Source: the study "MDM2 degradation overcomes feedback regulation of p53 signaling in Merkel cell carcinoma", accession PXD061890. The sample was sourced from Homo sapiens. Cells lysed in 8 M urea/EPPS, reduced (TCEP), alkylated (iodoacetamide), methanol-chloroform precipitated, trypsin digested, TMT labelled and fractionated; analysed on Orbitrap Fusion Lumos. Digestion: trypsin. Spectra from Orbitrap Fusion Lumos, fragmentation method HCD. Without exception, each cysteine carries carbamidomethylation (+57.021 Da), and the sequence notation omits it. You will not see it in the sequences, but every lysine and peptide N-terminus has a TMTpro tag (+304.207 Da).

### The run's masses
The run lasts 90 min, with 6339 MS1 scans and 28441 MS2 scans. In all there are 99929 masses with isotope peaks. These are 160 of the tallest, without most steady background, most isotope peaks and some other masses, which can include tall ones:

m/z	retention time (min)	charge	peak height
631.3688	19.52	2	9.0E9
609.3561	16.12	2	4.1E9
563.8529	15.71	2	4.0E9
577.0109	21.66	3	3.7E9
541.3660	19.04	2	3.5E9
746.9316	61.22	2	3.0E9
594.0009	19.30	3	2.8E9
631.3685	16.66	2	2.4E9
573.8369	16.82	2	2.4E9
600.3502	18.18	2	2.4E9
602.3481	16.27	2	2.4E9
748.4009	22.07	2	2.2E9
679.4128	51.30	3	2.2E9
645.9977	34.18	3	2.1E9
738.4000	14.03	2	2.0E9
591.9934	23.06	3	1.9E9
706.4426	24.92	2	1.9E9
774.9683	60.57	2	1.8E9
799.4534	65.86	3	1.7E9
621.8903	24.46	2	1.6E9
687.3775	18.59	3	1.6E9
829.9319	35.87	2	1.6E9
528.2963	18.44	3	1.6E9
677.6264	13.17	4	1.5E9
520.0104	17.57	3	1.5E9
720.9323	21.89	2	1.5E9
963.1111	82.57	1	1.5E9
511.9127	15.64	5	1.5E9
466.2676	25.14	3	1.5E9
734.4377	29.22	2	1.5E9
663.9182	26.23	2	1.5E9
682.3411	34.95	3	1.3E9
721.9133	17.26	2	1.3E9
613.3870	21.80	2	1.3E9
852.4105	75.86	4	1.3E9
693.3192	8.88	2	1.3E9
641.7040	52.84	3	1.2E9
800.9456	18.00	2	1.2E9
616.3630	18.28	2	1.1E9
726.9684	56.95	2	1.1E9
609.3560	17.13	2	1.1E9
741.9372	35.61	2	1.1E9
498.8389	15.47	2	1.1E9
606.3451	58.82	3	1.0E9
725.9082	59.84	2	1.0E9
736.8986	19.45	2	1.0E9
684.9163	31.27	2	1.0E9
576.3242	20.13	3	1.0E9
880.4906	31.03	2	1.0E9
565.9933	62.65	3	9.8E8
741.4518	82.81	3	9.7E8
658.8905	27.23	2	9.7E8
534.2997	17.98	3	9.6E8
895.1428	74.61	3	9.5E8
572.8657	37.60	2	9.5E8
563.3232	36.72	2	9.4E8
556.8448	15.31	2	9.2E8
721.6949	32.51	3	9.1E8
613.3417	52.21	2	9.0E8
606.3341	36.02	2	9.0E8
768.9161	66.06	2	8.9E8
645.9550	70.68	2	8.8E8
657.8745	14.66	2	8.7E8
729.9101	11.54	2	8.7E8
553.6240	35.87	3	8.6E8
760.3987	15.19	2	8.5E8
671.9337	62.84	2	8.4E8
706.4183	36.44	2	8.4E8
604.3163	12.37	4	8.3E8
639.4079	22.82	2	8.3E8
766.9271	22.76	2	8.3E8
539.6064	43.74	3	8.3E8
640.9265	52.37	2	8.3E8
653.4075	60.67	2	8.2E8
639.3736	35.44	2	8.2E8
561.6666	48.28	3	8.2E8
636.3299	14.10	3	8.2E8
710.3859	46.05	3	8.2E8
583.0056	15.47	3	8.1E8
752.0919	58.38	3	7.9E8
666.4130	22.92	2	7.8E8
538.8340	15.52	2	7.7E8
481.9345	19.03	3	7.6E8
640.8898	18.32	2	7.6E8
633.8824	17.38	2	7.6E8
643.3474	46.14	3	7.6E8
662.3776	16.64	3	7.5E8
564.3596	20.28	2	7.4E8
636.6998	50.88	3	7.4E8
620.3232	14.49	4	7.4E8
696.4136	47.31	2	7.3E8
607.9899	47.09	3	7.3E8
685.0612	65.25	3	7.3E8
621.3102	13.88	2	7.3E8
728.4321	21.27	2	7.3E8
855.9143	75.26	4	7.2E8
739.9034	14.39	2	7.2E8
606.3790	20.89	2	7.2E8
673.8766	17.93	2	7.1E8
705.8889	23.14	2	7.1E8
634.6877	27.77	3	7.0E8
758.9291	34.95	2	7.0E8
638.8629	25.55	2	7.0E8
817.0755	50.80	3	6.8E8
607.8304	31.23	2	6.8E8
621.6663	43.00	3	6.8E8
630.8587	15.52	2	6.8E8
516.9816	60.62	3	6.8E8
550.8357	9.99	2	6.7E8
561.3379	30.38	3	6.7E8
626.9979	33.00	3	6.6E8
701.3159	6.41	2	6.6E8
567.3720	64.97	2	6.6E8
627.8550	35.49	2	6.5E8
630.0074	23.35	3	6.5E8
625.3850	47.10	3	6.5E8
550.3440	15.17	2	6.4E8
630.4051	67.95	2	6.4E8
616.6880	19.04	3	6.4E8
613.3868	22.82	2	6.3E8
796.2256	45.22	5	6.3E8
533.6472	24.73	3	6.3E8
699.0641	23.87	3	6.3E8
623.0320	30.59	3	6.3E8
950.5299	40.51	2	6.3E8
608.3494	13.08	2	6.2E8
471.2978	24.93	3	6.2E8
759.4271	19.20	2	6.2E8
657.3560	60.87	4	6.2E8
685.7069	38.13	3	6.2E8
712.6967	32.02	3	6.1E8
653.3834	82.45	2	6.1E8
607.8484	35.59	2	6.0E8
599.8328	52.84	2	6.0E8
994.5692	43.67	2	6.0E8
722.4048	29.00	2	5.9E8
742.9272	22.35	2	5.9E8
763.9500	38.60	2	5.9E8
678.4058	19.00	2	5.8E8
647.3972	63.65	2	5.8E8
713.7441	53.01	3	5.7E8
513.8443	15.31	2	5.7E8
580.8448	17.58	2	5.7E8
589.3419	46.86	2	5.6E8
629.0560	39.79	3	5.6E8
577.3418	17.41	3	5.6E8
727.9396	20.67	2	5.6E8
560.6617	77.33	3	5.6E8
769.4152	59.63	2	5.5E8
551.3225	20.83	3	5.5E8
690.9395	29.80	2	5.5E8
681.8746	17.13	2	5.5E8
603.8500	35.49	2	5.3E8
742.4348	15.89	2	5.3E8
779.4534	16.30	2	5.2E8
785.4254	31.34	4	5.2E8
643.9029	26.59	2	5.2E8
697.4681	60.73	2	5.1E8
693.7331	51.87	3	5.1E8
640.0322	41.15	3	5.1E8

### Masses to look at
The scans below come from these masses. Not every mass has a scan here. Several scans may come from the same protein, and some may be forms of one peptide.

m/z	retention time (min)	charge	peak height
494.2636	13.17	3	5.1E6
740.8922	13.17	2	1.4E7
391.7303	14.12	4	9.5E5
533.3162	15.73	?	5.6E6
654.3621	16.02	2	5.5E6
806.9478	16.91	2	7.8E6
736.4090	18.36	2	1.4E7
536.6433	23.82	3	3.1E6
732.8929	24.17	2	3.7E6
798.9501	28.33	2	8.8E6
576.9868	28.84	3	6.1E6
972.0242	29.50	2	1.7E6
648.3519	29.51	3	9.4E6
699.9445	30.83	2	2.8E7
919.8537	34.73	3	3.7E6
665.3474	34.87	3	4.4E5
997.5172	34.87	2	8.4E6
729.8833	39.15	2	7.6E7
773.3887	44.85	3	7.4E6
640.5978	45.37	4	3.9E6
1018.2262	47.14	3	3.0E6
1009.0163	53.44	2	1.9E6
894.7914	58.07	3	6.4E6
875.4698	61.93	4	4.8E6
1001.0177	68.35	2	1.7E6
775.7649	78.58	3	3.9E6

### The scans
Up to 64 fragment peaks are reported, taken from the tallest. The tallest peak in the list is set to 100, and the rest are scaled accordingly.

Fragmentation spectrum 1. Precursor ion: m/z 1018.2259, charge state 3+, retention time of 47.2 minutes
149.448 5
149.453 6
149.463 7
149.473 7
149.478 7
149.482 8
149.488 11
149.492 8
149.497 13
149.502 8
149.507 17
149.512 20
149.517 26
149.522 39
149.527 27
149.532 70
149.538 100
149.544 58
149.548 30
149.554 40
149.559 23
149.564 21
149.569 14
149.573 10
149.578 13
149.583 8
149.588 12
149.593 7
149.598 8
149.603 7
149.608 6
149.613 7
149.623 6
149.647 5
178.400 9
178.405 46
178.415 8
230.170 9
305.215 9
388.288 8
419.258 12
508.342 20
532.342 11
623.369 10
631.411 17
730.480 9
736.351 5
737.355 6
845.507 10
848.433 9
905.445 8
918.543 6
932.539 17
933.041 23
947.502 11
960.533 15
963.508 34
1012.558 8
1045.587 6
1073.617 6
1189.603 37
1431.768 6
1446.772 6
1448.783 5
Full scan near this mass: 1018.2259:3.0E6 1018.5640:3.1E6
Match: NIVVDDITEQKPEPQDDGK
Match confidence: 99%
Competing matches: none
Explained peaks: y2 +GK = 508.342; y3 +D = 623.369; y6 +PQD = 963.508; y8 +PE = 1189.603; b1 +N = 419.258; b2 +I = 532.342; b3 +V = 631.411; b4 +V = 730.480; b5 +D = 845.507; b6 +D = 960.533; b7 +I = 1073.617; b10 +TEQ = 1431.768; b11++ +K = 932.539; b13++ +PE = 1045.587; precursor-NH3+++ = 1012.558; tag ion = 305.215; b11++ isotope = 933.041

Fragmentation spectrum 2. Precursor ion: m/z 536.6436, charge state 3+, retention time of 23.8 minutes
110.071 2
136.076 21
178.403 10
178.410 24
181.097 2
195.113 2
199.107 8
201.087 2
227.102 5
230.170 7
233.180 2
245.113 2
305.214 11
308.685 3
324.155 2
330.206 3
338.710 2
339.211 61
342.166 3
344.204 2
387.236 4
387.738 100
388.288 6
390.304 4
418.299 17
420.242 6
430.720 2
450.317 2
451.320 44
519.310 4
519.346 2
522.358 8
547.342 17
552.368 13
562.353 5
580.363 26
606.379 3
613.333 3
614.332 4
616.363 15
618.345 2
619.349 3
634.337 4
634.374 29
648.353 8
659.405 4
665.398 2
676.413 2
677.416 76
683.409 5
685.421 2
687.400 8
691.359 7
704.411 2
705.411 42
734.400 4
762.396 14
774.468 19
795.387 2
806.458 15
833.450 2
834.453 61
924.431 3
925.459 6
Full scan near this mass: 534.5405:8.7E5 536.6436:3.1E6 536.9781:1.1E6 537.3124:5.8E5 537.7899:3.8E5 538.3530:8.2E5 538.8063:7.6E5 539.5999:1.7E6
Match: LESAEPPEK
Match confidence: 99%
Competing matches: none
Explained peaks: y1 +K = 451.320; y2 +E = 580.363; y3 +P = 677.416; y3++ = 339.211; y4 +P = 774.468; y4++ = 387.738; b1 +L = 418.299; b2 +E = 547.342; b3 +S = 634.374; b4 +A = 705.411; b5 +E = 834.453; y2-H2O = 562.353; y3-H2O = 659.405; y3-H2O++ = 330.206; b3-H2O = 616.363; b4-H2O = 687.400; a1 = 390.304; a2 = 519.346; a3 = 606.379; a5 = 806.458; PP internal = 195.113; EP-CO internal = 199.107; AE internal = 201.087; EP internal = 227.102; EPP internal = 324.155; tag ion = 305.214

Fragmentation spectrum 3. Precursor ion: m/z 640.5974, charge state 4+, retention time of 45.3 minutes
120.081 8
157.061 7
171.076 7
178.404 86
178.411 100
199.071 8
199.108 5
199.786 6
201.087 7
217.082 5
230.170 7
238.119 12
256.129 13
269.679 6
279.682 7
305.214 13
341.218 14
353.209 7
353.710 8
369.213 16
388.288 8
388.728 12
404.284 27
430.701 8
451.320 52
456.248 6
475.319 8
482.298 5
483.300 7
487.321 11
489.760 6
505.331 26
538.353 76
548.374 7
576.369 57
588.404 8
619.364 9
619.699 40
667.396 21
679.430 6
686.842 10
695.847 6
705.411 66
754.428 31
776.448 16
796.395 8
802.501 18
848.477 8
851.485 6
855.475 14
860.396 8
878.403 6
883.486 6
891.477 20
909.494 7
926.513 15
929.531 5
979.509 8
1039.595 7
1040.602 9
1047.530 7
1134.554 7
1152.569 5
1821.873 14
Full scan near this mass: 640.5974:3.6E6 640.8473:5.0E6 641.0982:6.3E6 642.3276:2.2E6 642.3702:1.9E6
Match: VTAEADSSSPTGILATSESK
Match confidence: 99%
Competing matches: none
Explained peaks: y1 +K = 451.320; y2 +S = 538.353; y2++ = 269.679; y3 +E = 667.396; y4 +S = 754.428; y5 +T = 855.475; y6 +A = 926.513; y7 +L = 1039.595; b1 +V = 404.284; b2 +T = 505.331; b3 +A = 576.369; b4 +E = 705.411; b5 +A = 776.448; b6 +D = 891.477; b9 +SSS = 1152.569; y6-NH3 = 909.494; b2-H2O = 487.321; b8-H2O = 1047.530; b9-H2O = 1134.554; a3 = 548.374; SE-H2O internal = 199.071; PT internal = 199.108; AE internal = 201.087; SE internal = 217.082; PTG-H2O internal = 238.119; PTG internal = 256.129; PTGI internal = 369.213; PTGIL internal = 482.298; tag ion = 305.214

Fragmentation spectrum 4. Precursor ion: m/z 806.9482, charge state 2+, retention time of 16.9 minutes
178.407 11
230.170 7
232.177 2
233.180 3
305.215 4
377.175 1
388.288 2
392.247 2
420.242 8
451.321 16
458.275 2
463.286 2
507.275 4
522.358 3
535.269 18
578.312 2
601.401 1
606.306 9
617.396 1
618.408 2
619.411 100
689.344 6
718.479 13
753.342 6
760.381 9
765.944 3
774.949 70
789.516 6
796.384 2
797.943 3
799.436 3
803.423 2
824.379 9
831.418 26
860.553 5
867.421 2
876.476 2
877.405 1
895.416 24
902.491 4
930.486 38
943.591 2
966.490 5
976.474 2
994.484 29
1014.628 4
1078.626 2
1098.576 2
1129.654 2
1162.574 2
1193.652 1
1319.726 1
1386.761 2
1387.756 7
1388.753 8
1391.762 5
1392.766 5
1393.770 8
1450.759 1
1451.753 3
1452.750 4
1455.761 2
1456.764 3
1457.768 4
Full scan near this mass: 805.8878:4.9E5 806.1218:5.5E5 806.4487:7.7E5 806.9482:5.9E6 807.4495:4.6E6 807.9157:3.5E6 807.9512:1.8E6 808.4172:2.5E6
Match: DDAM(ox)AAVPAK
Match confidence: 99%
Competing matches: none
Explained peaks: y1 +K = 451.321; y2 +A = 522.358; y3 +P = 619.411; y4 +V = 718.479; y5 +A = 789.516; y6 +A = 860.553; y8 +AM(ox) = 1078.626; y9 +D = 1193.652; b1 +D = 420.242; b2 +D = 535.269; b3 +A = 606.306; b4 +M(ox) = 753.342; b5 +A = 824.379; b6 +A = 895.416; b7 +V = 994.484; b9 +PA = 1162.574; y3-H2O = 601.401; y7-CH4SO = 943.591; y8-CH4SO = 1014.628; y9-CH4SO = 1129.654; b4-CH4SO = 689.344; b5-CH4SO = 760.381; b6-CH4SO = 831.418; b6-H2O = 877.405; b7-CH4SO = 930.486; b7-H2O = 976.474; b9-CH4SO = 1098.576; a1 = 392.247; a2 = 507.275; a3 = 578.312; a5 = 796.384; a6 = 867.421; a7 = 966.490; precursor-CH4SO++ = 774.949; precursor-H2O++ = 797.943; tag ion = 305.215

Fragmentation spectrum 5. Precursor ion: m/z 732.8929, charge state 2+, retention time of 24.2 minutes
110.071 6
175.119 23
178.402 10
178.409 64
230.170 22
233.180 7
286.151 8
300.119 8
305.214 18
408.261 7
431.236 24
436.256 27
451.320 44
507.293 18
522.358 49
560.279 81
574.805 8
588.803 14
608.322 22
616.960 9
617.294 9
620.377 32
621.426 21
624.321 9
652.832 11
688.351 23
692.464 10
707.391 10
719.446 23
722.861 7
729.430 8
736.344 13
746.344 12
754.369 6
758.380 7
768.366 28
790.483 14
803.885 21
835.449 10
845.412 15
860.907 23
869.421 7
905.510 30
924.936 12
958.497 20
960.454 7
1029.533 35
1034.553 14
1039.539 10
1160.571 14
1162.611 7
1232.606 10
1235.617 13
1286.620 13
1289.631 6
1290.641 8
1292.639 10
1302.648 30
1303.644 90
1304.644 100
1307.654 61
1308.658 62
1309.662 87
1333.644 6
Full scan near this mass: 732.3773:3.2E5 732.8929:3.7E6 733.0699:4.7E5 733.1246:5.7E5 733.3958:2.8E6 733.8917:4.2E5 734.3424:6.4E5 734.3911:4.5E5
Match: MALVADEQQR
Match confidence: 99%
Competing matches: none
Explained peaks: y1 +R = 175.119; y3 +QQ = 431.236; y4 +E = 560.279; y6 +AD = 746.344; y7 +V = 845.412; y8 +L = 958.497; y9 +A = 1029.533; b1 +M = 436.256; b2 +A = 507.293; b3 +L = 620.377; b4 +V = 719.446; b5 +A = 790.483; b6 +D = 905.510; b7 +E = 1034.553; b8 +Q = 1162.611; y2-NH3 = 286.151; a1 = 408.261; tag ion = 305.214

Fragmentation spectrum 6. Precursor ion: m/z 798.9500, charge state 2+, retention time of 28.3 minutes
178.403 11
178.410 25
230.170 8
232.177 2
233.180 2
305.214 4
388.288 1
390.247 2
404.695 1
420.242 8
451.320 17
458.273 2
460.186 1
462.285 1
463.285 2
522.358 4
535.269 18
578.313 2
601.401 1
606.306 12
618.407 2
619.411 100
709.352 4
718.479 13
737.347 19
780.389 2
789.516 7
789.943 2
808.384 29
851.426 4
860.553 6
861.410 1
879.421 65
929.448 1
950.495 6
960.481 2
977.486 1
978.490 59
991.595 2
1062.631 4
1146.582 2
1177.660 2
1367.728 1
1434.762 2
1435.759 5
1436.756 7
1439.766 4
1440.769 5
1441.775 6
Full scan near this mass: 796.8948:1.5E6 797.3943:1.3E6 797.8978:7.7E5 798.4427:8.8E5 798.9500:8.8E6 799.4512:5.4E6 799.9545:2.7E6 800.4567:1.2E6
Relative to scan 4, this peptide measures about 16.00 Da lighter. The peaks in common include scan 4's b2, b3, y1, y2, y3, y4, y5 and y6. Moved by the same mass: that scan's b4 to 737.347, b5 to 808.384, b6 to 879.421, b7 to 978.490, b9 to 1146.582.
Match: DDAMAAVPAK
Match confidence: 99%
Competing matches: none
Explained peaks: y1 +K = 451.320; y2 +A = 522.358; y3 +P = 619.411; y4 +V = 718.479; y5 +A = 789.516; y6 +A = 860.553; y7 +M = 991.595; y8 +A = 1062.631; y9 +D = 1177.660; b1 +D = 420.242; b2 +D = 535.269; b3 +A = 606.306; b4 +M = 737.347; b5 +A = 808.384; b6 +A = 879.421; b7 +V = 978.490; b9 +PA = 1146.582; y3-H2O = 601.401; b6-H2O = 861.410; b7-H2O = 960.481; a3 = 578.313; a4 = 709.352; a5 = 780.389; a6 = 851.426; a7 = 950.495; precursor-H2O++ = 789.943; tag ion = 305.214

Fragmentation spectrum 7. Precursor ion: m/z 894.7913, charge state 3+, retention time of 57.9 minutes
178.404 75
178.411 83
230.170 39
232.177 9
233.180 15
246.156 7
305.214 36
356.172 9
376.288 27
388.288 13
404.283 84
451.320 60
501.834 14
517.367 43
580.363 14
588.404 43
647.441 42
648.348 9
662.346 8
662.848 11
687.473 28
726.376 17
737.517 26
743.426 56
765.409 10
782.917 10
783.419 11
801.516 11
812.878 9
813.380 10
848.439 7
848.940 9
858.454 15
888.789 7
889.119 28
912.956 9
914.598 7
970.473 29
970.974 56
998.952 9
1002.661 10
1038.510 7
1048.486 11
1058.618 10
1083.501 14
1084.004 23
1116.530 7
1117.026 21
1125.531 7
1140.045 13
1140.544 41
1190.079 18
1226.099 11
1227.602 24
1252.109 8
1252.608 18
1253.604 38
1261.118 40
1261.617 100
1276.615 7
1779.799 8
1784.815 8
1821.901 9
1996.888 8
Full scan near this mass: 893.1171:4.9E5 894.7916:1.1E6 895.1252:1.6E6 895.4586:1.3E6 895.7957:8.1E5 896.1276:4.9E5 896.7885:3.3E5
Match: VLAVNQENEQLMEDYEK + a sodium ion in place of a proton (+21.982 Da) (site open)
Match confidence: 90%
Competing matches: none
Explained peaks: y1 +K = 451.320; y2 +E = 580.363; y3 +Y = 743.426; y4 +D = 858.454; y7 +LME(na) = 1253.604; y10++ +NEQ = 812.878; y15++ = 1083.501; y16++ +L = 1140.045; b1 +V = 404.283; b2 +L = 517.367; b3 +A = 588.404; b4 +V = 687.473; b5 +N = 801.516; b7 +QE = 1058.618; a1 = 376.288; precursor-H2O+++ = 888.789; precursor-NH3+++ = 889.119; tag ion = 305.214; y10++ isotope = 813.380; y15++ isotope = 1084.004

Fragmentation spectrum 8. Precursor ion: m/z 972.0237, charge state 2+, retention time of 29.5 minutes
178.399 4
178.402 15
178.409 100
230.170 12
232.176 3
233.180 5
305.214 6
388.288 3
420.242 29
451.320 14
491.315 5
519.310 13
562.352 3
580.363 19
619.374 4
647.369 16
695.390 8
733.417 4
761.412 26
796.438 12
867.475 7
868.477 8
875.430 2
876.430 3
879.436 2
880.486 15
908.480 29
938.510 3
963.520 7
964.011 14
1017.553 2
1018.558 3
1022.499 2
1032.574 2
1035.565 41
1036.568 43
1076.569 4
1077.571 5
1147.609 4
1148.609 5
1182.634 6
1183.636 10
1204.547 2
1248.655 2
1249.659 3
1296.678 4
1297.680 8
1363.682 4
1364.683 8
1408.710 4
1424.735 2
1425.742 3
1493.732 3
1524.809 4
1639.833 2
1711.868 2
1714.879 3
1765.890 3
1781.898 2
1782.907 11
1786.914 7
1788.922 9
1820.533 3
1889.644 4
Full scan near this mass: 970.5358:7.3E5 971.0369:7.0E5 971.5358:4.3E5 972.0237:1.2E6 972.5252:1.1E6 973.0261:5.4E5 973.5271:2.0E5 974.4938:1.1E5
Match: DVQNFPAATDEK
Match confidence: 99%
Competing matches: none
Explained peaks: y1 +K = 451.320; y2 +E = 580.363; y3 +D = 695.390; y4 +T = 796.438; y5 +A = 867.475; y6 +A = 938.510; y7 +P = 1035.565; y8 +F = 1182.634; y9 +N = 1296.678; y10 +Q = 1424.735; b1 +D = 420.242; b2 +V = 519.310; b3 +Q = 647.369; b4 +N = 761.412; b5 +F = 908.480; b7 +PA = 1076.569; b8 +A = 1147.609; b9 +T = 1248.655; b10 +D = 1363.682; y2-H2O = 562.352; y7-H2O = 1017.553; a2 = 491.315; a3 = 619.374; a4 = 733.417; a5 = 880.486; tag ion = 305.214; y5 isotope = 868.477; y7 isotope = 1036.568; b7 isotope = 1077.571; b8 isotope = 1148.609; b9 isotope = 1249.659

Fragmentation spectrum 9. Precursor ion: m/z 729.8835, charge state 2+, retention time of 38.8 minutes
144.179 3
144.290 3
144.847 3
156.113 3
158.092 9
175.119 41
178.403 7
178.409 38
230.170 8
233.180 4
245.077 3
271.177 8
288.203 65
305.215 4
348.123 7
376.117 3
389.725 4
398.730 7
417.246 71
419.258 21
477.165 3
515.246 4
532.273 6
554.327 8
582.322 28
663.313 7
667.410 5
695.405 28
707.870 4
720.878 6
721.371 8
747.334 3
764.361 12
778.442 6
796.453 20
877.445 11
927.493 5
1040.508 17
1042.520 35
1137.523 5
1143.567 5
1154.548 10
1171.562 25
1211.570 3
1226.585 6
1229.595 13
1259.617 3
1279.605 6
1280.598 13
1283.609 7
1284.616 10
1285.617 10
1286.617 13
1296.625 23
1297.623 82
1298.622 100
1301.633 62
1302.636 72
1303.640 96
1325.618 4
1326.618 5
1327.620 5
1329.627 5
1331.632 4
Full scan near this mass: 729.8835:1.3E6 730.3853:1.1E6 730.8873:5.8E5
Match: NYITMDELR
Match confidence: 99%
Competing matches: none
Explained peaks: y1 +R = 175.119; y2 +L = 288.203; y3 +E = 417.246; y4 +D = 532.273; y5 +M = 663.313; y6 +T = 764.361; y7 +I = 877.445; y8 +Y = 1040.508; b1 +N = 419.258; b2 +Y = 582.322; b3 +I = 695.405; b4 +T = 796.453; b5 +M = 927.493; b6 +D = 1042.520; b7 +E = 1171.562; y1-NH3 = 158.092; y2-NH3 = 271.177; y4-NH3 = 515.246; y6-NH3 = 747.334; b4-H2O = 778.442; a2 = 554.327; a3 = 667.410; a7 = 1143.567; precursor-H2O++ = 720.878; precursor-NH3++ = 721.371; DE internal = 245.077; TMD internal = 348.123; MDE internal = 376.117; TMDE internal = 477.165; tag ion = 305.215

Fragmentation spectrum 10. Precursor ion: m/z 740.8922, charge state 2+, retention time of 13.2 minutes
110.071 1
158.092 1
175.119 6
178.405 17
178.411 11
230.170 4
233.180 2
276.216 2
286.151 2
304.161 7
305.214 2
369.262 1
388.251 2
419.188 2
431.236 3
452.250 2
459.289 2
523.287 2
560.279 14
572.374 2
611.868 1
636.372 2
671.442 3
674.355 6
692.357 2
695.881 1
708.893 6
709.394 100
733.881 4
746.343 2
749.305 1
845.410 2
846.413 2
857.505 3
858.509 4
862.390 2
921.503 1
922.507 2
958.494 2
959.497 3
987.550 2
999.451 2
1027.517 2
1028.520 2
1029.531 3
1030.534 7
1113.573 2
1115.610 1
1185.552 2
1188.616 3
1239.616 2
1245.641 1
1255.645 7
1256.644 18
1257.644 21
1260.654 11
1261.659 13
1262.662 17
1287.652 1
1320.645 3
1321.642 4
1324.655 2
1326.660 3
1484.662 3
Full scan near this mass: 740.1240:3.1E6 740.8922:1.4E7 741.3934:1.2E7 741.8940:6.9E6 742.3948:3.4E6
Relative to scan 5, the neutral mass is about 16.00 Da heavier. The peaks in common include scan 5's y1, y3, y4, y6, y7, y8 and y9. Shifted by that mass: scan 5's b1 to 452.250, b2 to 523.287, b3 to 636.372, b6 to 921.503.
Match: M(ox)ALVADEQQR
Match confidence: 90%
Competing matches: none
Explained peaks: y1 +R = 175.119; y3 +QQ = 431.236; y4 +E = 560.279; y6 +AD = 746.343; y7 +V = 845.410; y8 +L = 958.494; y9 +A = 1029.531; b1 +M(ox) = 452.250; b2 +A = 523.287; b3 +L = 636.372; b6 +VAD = 921.503; y1-NH3 = 158.092; y2-NH3 = 286.151; b2-CH4SO = 459.289; b3-CH4SO = 572.374; b4-CH4SO = 671.442; b6-CH4SO = 857.505; precursor-CH4SO++ = 708.893; tag ion = 305.214

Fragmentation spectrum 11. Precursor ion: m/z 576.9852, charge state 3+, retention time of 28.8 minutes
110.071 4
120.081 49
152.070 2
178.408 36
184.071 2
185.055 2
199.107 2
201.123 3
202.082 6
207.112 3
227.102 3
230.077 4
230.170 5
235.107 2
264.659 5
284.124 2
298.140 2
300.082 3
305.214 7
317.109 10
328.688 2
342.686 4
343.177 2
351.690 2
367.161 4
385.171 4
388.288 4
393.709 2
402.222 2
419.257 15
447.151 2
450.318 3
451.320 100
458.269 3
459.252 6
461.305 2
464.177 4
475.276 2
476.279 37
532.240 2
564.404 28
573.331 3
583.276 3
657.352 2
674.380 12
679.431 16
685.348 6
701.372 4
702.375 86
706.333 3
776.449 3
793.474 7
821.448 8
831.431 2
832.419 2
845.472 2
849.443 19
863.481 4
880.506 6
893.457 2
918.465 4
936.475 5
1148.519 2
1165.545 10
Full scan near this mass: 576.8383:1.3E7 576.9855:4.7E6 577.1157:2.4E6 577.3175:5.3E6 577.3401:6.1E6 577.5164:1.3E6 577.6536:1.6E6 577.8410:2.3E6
Match: NGPEFSNDIK
Match confidence: 99%
Competing matches: none
Explained peaks: y1 +K = 451.320; y2 +I = 564.404; y3 +D = 679.431; y4 +N = 793.474; y5 +S = 880.506; b1 +N = 419.257; b2 +G = 476.279; b3 +P = 573.331; b4 +E = 702.375; b5 +F = 849.443; b6 +S = 936.475; b8 +ND = 1165.545; y4-NH3 = 776.449; y5-NH3 = 863.481; b2-H2O = 458.269; b2-NH3 = 459.252; b4-NH3 = 685.348; b5-H2O = 831.431; b5-NH3 = 832.419; b6-H2O = 918.465; b8-NH3 = 1148.519; a4 = 674.380; a5 = 821.448; SN-H2O internal = 184.071; PE-CO internal = 199.107; SN internal = 202.082; FS-CO internal = 207.112; PE internal = 227.102; ND internal = 230.077; FS internal = 235.107; GPE internal = 284.124; SND internal = 317.109; FSND internal = 464.177; imm(F) = 120.081; tag ion = 305.214

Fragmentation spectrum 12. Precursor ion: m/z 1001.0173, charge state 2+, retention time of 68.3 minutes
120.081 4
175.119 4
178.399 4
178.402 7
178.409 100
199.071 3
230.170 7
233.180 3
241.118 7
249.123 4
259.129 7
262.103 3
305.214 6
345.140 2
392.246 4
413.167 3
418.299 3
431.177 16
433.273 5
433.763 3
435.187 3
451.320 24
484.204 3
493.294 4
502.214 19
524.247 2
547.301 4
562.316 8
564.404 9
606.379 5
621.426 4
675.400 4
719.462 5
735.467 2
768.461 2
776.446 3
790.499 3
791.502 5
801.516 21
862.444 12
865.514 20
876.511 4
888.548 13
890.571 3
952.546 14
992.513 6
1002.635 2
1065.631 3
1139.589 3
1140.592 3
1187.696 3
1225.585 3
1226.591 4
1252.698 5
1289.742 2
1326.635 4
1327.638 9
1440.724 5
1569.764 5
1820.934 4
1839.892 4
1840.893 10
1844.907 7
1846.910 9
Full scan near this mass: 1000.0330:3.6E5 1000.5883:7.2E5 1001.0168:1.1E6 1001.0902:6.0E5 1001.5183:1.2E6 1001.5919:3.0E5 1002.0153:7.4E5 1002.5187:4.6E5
Match: QEITFTDVSEQLMR
Match confidence: 90%
Competing matches: none
Explained peaks: y1 +R = 175.119; y4 +QLM = 547.301; y7 +VSE = 862.444; y10 +FTD = 1225.585; y11 +T = 1326.635; b1 +Q = 433.273; b2 +E = 562.316; b3 +I = 675.400; b4 +T = 776.446; b7 +FTD = 1139.589; imm(F) = 120.081; tag ion = 305.214; b7 isotope = 1140.592; y10 isotope = 1226.591
Another precursor seems to contribute: STILAVDNFNGIK (2+, m/z 1000.59): y1 = 451.320; b2 = 493.294; y2 = 564.404; b3 = 606.379; y3 = 621.426; b4 = 719.462; y4 = 735.467; b5 = 790.499

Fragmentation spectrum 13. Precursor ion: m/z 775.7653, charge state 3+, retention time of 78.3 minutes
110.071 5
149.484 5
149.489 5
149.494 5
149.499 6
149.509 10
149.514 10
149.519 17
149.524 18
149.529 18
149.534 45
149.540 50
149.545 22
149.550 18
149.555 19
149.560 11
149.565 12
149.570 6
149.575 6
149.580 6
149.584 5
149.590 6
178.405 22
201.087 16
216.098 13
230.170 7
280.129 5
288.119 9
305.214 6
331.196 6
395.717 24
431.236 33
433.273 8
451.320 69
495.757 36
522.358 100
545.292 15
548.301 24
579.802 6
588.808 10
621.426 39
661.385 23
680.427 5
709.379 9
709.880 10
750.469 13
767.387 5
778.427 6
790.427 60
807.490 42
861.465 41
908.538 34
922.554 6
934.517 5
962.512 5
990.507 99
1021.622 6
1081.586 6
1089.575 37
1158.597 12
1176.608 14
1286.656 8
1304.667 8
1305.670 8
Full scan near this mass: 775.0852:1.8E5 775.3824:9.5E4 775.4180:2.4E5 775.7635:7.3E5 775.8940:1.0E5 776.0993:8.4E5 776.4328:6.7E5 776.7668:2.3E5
Match: QDLEAEVSQLTGEVAK
Match confidence: 99%
Competing matches: none
Explained peaks: y1 +K = 451.320; y2 +A = 522.358; y3 +V = 621.426; y4 +E = 750.469; y5 +G = 807.490; y6 +T = 908.538; y7 +L = 1021.622; b1 +Q = 433.273; b2 +D = 548.301; b3 +L = 661.385; b4 +E = 790.427; b5 +A = 861.465; b6 +E = 990.507; b7 +V = 1089.575; b8 +S = 1176.608; b9 +Q = 1304.667; b8-H2O = 1158.597; b9-H2O = 1286.656; a6 = 962.512; EA internal = 201.087; SQ internal = 216.098; TGE internal = 288.119; tag ion = 305.214; b9 isotope = 1305.670

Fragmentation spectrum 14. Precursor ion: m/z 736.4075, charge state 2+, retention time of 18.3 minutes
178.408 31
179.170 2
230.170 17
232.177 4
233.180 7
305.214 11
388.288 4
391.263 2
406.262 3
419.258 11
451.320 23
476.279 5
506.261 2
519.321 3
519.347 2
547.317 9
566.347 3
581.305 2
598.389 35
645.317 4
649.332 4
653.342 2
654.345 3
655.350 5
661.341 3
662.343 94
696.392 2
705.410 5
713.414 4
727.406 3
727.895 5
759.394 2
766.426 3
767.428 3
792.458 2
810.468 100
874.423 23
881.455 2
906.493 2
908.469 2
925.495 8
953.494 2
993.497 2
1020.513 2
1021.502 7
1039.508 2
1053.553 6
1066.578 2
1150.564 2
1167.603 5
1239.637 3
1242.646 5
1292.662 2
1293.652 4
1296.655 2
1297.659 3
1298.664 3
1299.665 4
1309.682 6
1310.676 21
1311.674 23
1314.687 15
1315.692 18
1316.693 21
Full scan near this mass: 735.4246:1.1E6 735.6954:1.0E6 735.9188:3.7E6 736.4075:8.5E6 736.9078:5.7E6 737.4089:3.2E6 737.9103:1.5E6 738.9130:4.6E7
Match: NGADPDFK
Match confidence: 99%
Competing matches: none
Explained peaks: y1 +K = 451.320; y2 +F = 598.389; y3 +D = 713.414; y4 +P = 810.468; y5 +D = 925.495; y7 +GA = 1053.553; b1 +N = 419.258; b2 +G = 476.279; b3 +A = 547.317; b4 +D = 662.343; b5 +P = 759.394; b6 +D = 874.423; y3-NH3 = 696.392; y4-H2O = 792.458; y5-NH3 = 908.469; b4-NH3 = 645.317; a1 = 391.263; a3 = 519.321; precursor-H2O++ = 727.406; precursor-NH3++ = 727.895; tag ion = 305.214
Another precursor seems to contribute: TLADAEDK (2+, m/z 735.92): b2 = 519.347; y2 = 566.347; b4 = 705.410; y4 = 766.426; y5 = 881.455; b7 = 1020.513

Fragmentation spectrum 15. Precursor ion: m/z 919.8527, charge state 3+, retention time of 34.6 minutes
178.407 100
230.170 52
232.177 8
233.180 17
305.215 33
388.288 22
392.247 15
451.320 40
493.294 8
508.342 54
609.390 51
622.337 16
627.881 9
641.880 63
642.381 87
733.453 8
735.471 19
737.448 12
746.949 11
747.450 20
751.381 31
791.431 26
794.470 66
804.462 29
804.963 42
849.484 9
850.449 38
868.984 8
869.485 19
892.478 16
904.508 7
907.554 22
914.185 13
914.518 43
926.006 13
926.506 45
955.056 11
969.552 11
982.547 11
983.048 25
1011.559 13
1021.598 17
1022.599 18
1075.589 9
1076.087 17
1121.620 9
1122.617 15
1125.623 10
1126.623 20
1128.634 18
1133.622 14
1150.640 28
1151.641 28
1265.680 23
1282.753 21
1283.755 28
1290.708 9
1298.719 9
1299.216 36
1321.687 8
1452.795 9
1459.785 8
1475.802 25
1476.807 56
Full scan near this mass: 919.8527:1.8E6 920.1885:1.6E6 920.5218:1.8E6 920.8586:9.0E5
Match: STEEVKPIDENLGQTGK
Match confidence: 99%
Competing matches: none
Explained peaks: y1 +K = 451.320; y2 +G = 508.342; y3 +T = 609.390; y4 +Q = 737.448; y5 +G = 794.470; y6 +L = 907.554; y7 +N = 1021.598; y8 +E = 1150.640; y11 +PID = 1475.802; b1 +S = 392.247; b2 +T = 493.294; b3 +E = 622.337; b4 +E = 751.381; b5 +V = 850.449; b6 +K = 1282.753; b6++ = 641.880; b8++ +PI = 746.949; b9++ +D = 804.462; b10++ +E = 868.984; b11++ +N = 926.006; b12++ +L = 982.547; y8-NH3 = 1133.622; precursor-NH3+++ = 914.185; tag ion = 305.215; b6++ isotope = 642.381; b8++ isotope = 747.450; b9++ isotope = 804.963; y7 isotope = 1022.599; y8 isotope = 1151.641; b6 isotope = 1283.755

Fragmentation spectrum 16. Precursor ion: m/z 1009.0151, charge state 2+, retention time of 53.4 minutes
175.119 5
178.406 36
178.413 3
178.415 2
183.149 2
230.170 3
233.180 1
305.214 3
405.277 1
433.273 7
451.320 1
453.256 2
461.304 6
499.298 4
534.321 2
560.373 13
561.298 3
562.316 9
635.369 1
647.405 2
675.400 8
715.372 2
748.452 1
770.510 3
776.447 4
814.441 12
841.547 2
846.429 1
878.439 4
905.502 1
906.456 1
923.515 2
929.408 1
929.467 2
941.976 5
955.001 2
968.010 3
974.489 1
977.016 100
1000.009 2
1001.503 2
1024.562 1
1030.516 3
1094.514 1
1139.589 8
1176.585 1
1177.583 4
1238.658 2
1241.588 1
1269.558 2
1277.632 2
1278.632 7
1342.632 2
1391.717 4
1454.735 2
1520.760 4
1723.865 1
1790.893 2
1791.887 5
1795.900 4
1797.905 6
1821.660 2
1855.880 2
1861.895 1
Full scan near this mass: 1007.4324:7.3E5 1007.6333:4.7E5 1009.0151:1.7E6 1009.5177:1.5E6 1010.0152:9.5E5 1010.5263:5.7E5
Against scan 12, the neutral mass is about 16.00 Da heavier. The peaks in common include that scan's b1, b2, b3, b4, b7 and y1. Shifted by that mass: that scan's y7 to 878.439, y10 to 1241.588, y11 to 1342.632.
Match: QEITFTDVSEQLM(ox)R
Match confidence: 99%
Competing matches: none
Explained peaks: y1 +R = 175.119; y7 = 878.439; y9 +TD = 1094.514; y10 +F = 1241.588; y11 +T = 1342.632; b1 +Q = 433.273; b2 +E = 562.316; b3 +I = 675.400; b4 +T = 776.447; b5 +F = 923.515; b6 +T = 1024.562; b7 +D = 1139.589; b8 +V = 1238.658; b10 +SE = 1454.735; y4-CH4SO = 499.298; y6-CH4SO = 715.372; y7-CH4SO = 814.441; y8-CH4SO = 929.467; y9-CH4SO = 1030.516; y10-CH4SO = 1177.583; y11-CH4SO = 1278.632; y12-CH4SO = 1391.717; y13-CH4SO = 1520.760; b5-H2O = 905.502; a1 = 405.277; a2 = 534.321; a3 = 647.405; a4 = 748.452; precursor-CH4SO++ = 977.016; precursor-H2O++ = 1000.009; tag ion = 305.214

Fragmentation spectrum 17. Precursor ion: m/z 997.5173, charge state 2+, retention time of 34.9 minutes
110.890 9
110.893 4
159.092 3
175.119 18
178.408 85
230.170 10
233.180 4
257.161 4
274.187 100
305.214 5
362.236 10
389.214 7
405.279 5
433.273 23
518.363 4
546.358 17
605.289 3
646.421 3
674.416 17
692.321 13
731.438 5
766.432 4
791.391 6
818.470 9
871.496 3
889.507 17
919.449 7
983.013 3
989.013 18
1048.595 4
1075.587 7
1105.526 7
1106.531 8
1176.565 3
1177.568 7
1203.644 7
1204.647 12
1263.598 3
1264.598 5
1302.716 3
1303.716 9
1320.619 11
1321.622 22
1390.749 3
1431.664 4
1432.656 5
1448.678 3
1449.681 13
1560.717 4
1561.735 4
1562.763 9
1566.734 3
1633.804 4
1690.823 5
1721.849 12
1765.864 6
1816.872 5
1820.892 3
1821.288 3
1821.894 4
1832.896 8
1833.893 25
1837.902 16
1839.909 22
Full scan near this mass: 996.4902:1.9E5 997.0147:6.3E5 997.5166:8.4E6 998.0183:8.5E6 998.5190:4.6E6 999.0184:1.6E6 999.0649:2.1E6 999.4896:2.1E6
Match: GALQGSAWQVSSEDVR
Match confidence: 99%
Competing matches: none
Explained peaks: y1 +R = 175.119; y2 +V = 274.187; y3 +D = 389.214; y5 +SE = 605.289; y6 +S = 692.321; y7 +V = 791.391; y8 +Q = 919.449; y9 +W = 1105.526; y10 +A = 1176.565; y11 +S = 1263.598; y12 +G = 1320.619; y13 +Q = 1448.678; b1 +G = 362.236; b2 +A = 433.273; b3 +L = 546.358; b4 +Q = 674.416; b5 +G = 731.438; b6 +S = 818.470; b7 +A = 889.507; b8 +W = 1075.587; b9 +Q = 1203.644; b10 +V = 1302.716; y2-NH3 = 257.161; y13-NH3 = 1431.664; b7-H2O = 871.496; a2 = 405.279; a3 = 518.363; a4 = 646.421; precursor-NH3++ = 989.013; imm(W) = 159.092; tag ion = 305.214; y9 isotope = 1106.531; y13-NH3 isotope = 1432.656

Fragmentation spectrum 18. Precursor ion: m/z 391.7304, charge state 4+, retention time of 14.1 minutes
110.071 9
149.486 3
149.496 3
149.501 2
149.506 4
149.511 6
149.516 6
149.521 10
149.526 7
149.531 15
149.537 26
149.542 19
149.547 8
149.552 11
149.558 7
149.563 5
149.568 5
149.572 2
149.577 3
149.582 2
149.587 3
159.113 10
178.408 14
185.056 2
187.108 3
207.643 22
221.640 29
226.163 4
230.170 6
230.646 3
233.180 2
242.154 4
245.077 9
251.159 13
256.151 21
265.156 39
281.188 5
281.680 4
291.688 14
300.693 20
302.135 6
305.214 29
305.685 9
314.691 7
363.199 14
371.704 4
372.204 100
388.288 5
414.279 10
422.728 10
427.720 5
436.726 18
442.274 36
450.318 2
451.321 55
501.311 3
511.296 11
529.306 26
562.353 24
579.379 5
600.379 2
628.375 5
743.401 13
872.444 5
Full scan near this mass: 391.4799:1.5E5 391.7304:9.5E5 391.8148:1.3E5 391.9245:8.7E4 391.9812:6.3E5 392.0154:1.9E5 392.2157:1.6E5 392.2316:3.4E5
Match: HSVDELQK
Match confidence: 99%
Competing matches: none
Explained peaks: y1 +K = 451.321; y1++ = 226.163; y2 +Q = 579.379; b1 +H = 442.274; b1++ = 221.640; b2 +S = 529.306; b2++ = 265.156; b3 +V = 628.375; b3++ = 314.691; b4 +D = 743.401; b4++ = 372.204; b5 +E = 872.444; b5++ = 436.726; y2-NH3 = 562.353; y2-NH3++ = 281.680; b2-H2O = 511.296; b2-H2O++ = 256.151; b3-H2O++ = 305.685; b4-H2O++ = 363.199; b5-H2O++ = 427.720; a1 = 414.279; a2 = 501.311; a3 = 600.379; SV-CO internal = 159.113; SV internal = 187.108; DE internal = 245.077; SVD internal = 302.135; imm(H) = 110.071; tag ion = 305.214

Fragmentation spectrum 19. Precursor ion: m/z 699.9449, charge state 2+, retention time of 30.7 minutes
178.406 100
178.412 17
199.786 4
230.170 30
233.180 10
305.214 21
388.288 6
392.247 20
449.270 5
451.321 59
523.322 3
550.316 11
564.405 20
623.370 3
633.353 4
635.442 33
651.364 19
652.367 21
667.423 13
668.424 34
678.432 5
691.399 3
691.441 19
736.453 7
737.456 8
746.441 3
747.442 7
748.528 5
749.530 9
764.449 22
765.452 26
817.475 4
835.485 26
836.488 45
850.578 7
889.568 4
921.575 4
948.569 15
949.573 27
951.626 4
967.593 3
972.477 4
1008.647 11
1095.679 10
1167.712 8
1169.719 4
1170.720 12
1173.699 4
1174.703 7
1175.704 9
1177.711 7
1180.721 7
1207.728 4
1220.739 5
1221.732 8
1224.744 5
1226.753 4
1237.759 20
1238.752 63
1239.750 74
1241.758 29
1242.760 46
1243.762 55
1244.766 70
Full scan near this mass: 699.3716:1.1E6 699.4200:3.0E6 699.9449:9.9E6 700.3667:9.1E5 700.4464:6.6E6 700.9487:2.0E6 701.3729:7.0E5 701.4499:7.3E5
Match: SGTTIALK
Match confidence: 99%
Competing matches: none
Explained peaks: y1 +K = 451.321; y2 +L = 564.405; y3 +A = 635.442; y4 +I = 748.528; b1 +S = 392.247; b2 +G = 449.270; b3 +T = 550.316; b4 +T = 651.364; b5 +I = 764.449; b6 +A = 835.485; b7 +L = 948.569; b4-H2O = 633.353; b5-H2O = 746.441; b6-H2O = 817.475; a4 = 623.370; a5 = 736.453; tag ion = 305.214

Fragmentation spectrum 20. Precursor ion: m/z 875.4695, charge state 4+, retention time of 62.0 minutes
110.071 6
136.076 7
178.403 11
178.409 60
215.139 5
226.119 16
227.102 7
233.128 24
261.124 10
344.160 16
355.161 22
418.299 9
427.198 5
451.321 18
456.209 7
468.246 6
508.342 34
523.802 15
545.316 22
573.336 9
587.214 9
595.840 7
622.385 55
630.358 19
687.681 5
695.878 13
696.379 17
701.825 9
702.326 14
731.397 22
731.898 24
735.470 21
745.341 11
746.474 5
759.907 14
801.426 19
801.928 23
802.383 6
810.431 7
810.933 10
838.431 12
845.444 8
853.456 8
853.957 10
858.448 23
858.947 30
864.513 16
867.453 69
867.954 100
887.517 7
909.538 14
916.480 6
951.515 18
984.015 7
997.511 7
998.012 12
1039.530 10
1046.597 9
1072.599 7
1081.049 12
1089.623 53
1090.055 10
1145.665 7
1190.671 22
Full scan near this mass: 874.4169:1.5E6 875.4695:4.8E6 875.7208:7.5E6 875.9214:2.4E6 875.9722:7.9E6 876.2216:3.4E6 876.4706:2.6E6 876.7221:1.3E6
Match: IVQTYHVNMAGTNPYTTITPQEINGK
Match confidence: 99%
Competing matches: none
Explained peaks: y1 +K = 451.321; y2 +G = 508.342; y3 +N = 622.385; y4 +I = 735.470; y5 +E = 864.513; y7 +PQ = 1089.623; y7++ = 545.316; y8 +T = 1190.671; y8++ = 595.840; b1 +I = 418.299; b4 +VQT = 746.474; b5 +Y = 909.538; b6 +H = 1046.597; b6++ = 523.802; b7 +V = 1145.665; b7++ = 573.336; b8++ +N = 630.358; b9++ +M = 695.878; b10++ +A = 731.397; b11++ +G = 759.907; b12++ +T = 810.431; b13++ +N = 867.453; b15++ +PY = 997.511; y7-NH3 = 1072.599; b12-H2O++ = 801.426; b13-H2O++ = 858.448; b13-NH3++ = 858.947; b16-NH3++ = 1039.530; b17-NH3++ = 1090.055; TI internal = 215.139; PQ internal = 226.119; PY-CO internal = 233.128; PY internal = 261.124; PQE internal = 355.161; TPQE internal = 456.209; PQEI internal = 468.246; imm(H) = 110.071; imm(Y) = 136.076; b9++ isotope = 696.379; b10++ isotope = 731.898; b12-H2O++ isotope = 801.928; b12++ isotope = 810.933; b13++ isotope = 867.954; b15++ isotope = 998.012

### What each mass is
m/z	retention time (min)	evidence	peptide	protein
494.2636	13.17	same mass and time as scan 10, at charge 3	M(ox)ALVADEQQR	ARID3A
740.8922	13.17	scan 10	M(ox)ALVADEQQR	ARID3A
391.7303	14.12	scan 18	HSVDELQK	SHTN1
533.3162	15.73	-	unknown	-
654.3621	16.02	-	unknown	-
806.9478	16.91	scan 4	DDAM(ox)AAVPAK	DIAPH1
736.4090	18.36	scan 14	NGADPDFK	DIAPH1
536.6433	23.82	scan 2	LESAEPPEK	ARID3A
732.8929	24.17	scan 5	MALVADEQQR	ARID3A
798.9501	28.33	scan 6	DDAMAAVPAK	DIAPH1
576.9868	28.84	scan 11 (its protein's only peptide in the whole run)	NGPEFSNDIK	TLE1 (rests on one peptide)
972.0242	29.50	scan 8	DVQNFPAATDEK	DIAPH1
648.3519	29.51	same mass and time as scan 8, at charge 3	DVQNFPAATDEK	DIAPH1
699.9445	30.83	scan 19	SGTTIALK	DIAPH1
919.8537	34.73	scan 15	STEEVKPIDENLGQTGK	ACBD5
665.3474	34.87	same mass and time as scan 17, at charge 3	GALQGSAWQVSSEDVR	LAS1L
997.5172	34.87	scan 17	GALQGSAWQVSSEDVR	LAS1L
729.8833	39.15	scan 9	NYITMDELR	ACTN1
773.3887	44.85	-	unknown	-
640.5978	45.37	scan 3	VTAEADSSSPTGILATSESK	SHTN1
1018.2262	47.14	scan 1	NIVVDDITEQKPEPQDDGK	LAS1L
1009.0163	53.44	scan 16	QEITFTDVSEQLM(ox)R	ZNF148
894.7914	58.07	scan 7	VLAVNQENEQLMEDYEK + a sodium ion in place of a proton (+21.982 Da) (site open)	ACTN1
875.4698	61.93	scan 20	IVQTYHVNMAGTNPYTTITPQEINGK	ACTN1
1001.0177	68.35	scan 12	QEITFTDVSEQLMR	ZNF148
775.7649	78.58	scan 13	QDLEAEVSQLTGEVAK	DIAPH1

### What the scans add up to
- Scans 1 and 17: 2 peptides of Ribosomal biogenesis protein LAS1L (LAS1L, Q9Y4W2). These scans cover residues 216-234 and 631-646 of its 734 residues.
- Scans 2, 5 and 10: 2 peptides of AT-rich interactive domain-containing protein 3A (ARID3A, Q99856). These scans cover residues 453-461 and 463-472 of its 593 residues.
- Scans 3 and 18: 2 peptides of Shootin-1 (SHTN1, A0MZ66). These scans cover residues 336-343 and 486-505 of its 631 residues.
- Scans 4, 6, 8, 13, 14 and 19: 5 peptides of Protein diaphanous homolog 1 (DIAPH1, O60610). These scans cover residues 304-311, 446-453, 535-550, 1072-1083 and 1240-1249 of its 1272 residues.
- Scans 7, 9 and 20: 3 peptides of Alpha-actinin-1 (ACTN1, P12814). These scans cover residues 265-281, 578-603 and 841-849 of its 892 residues.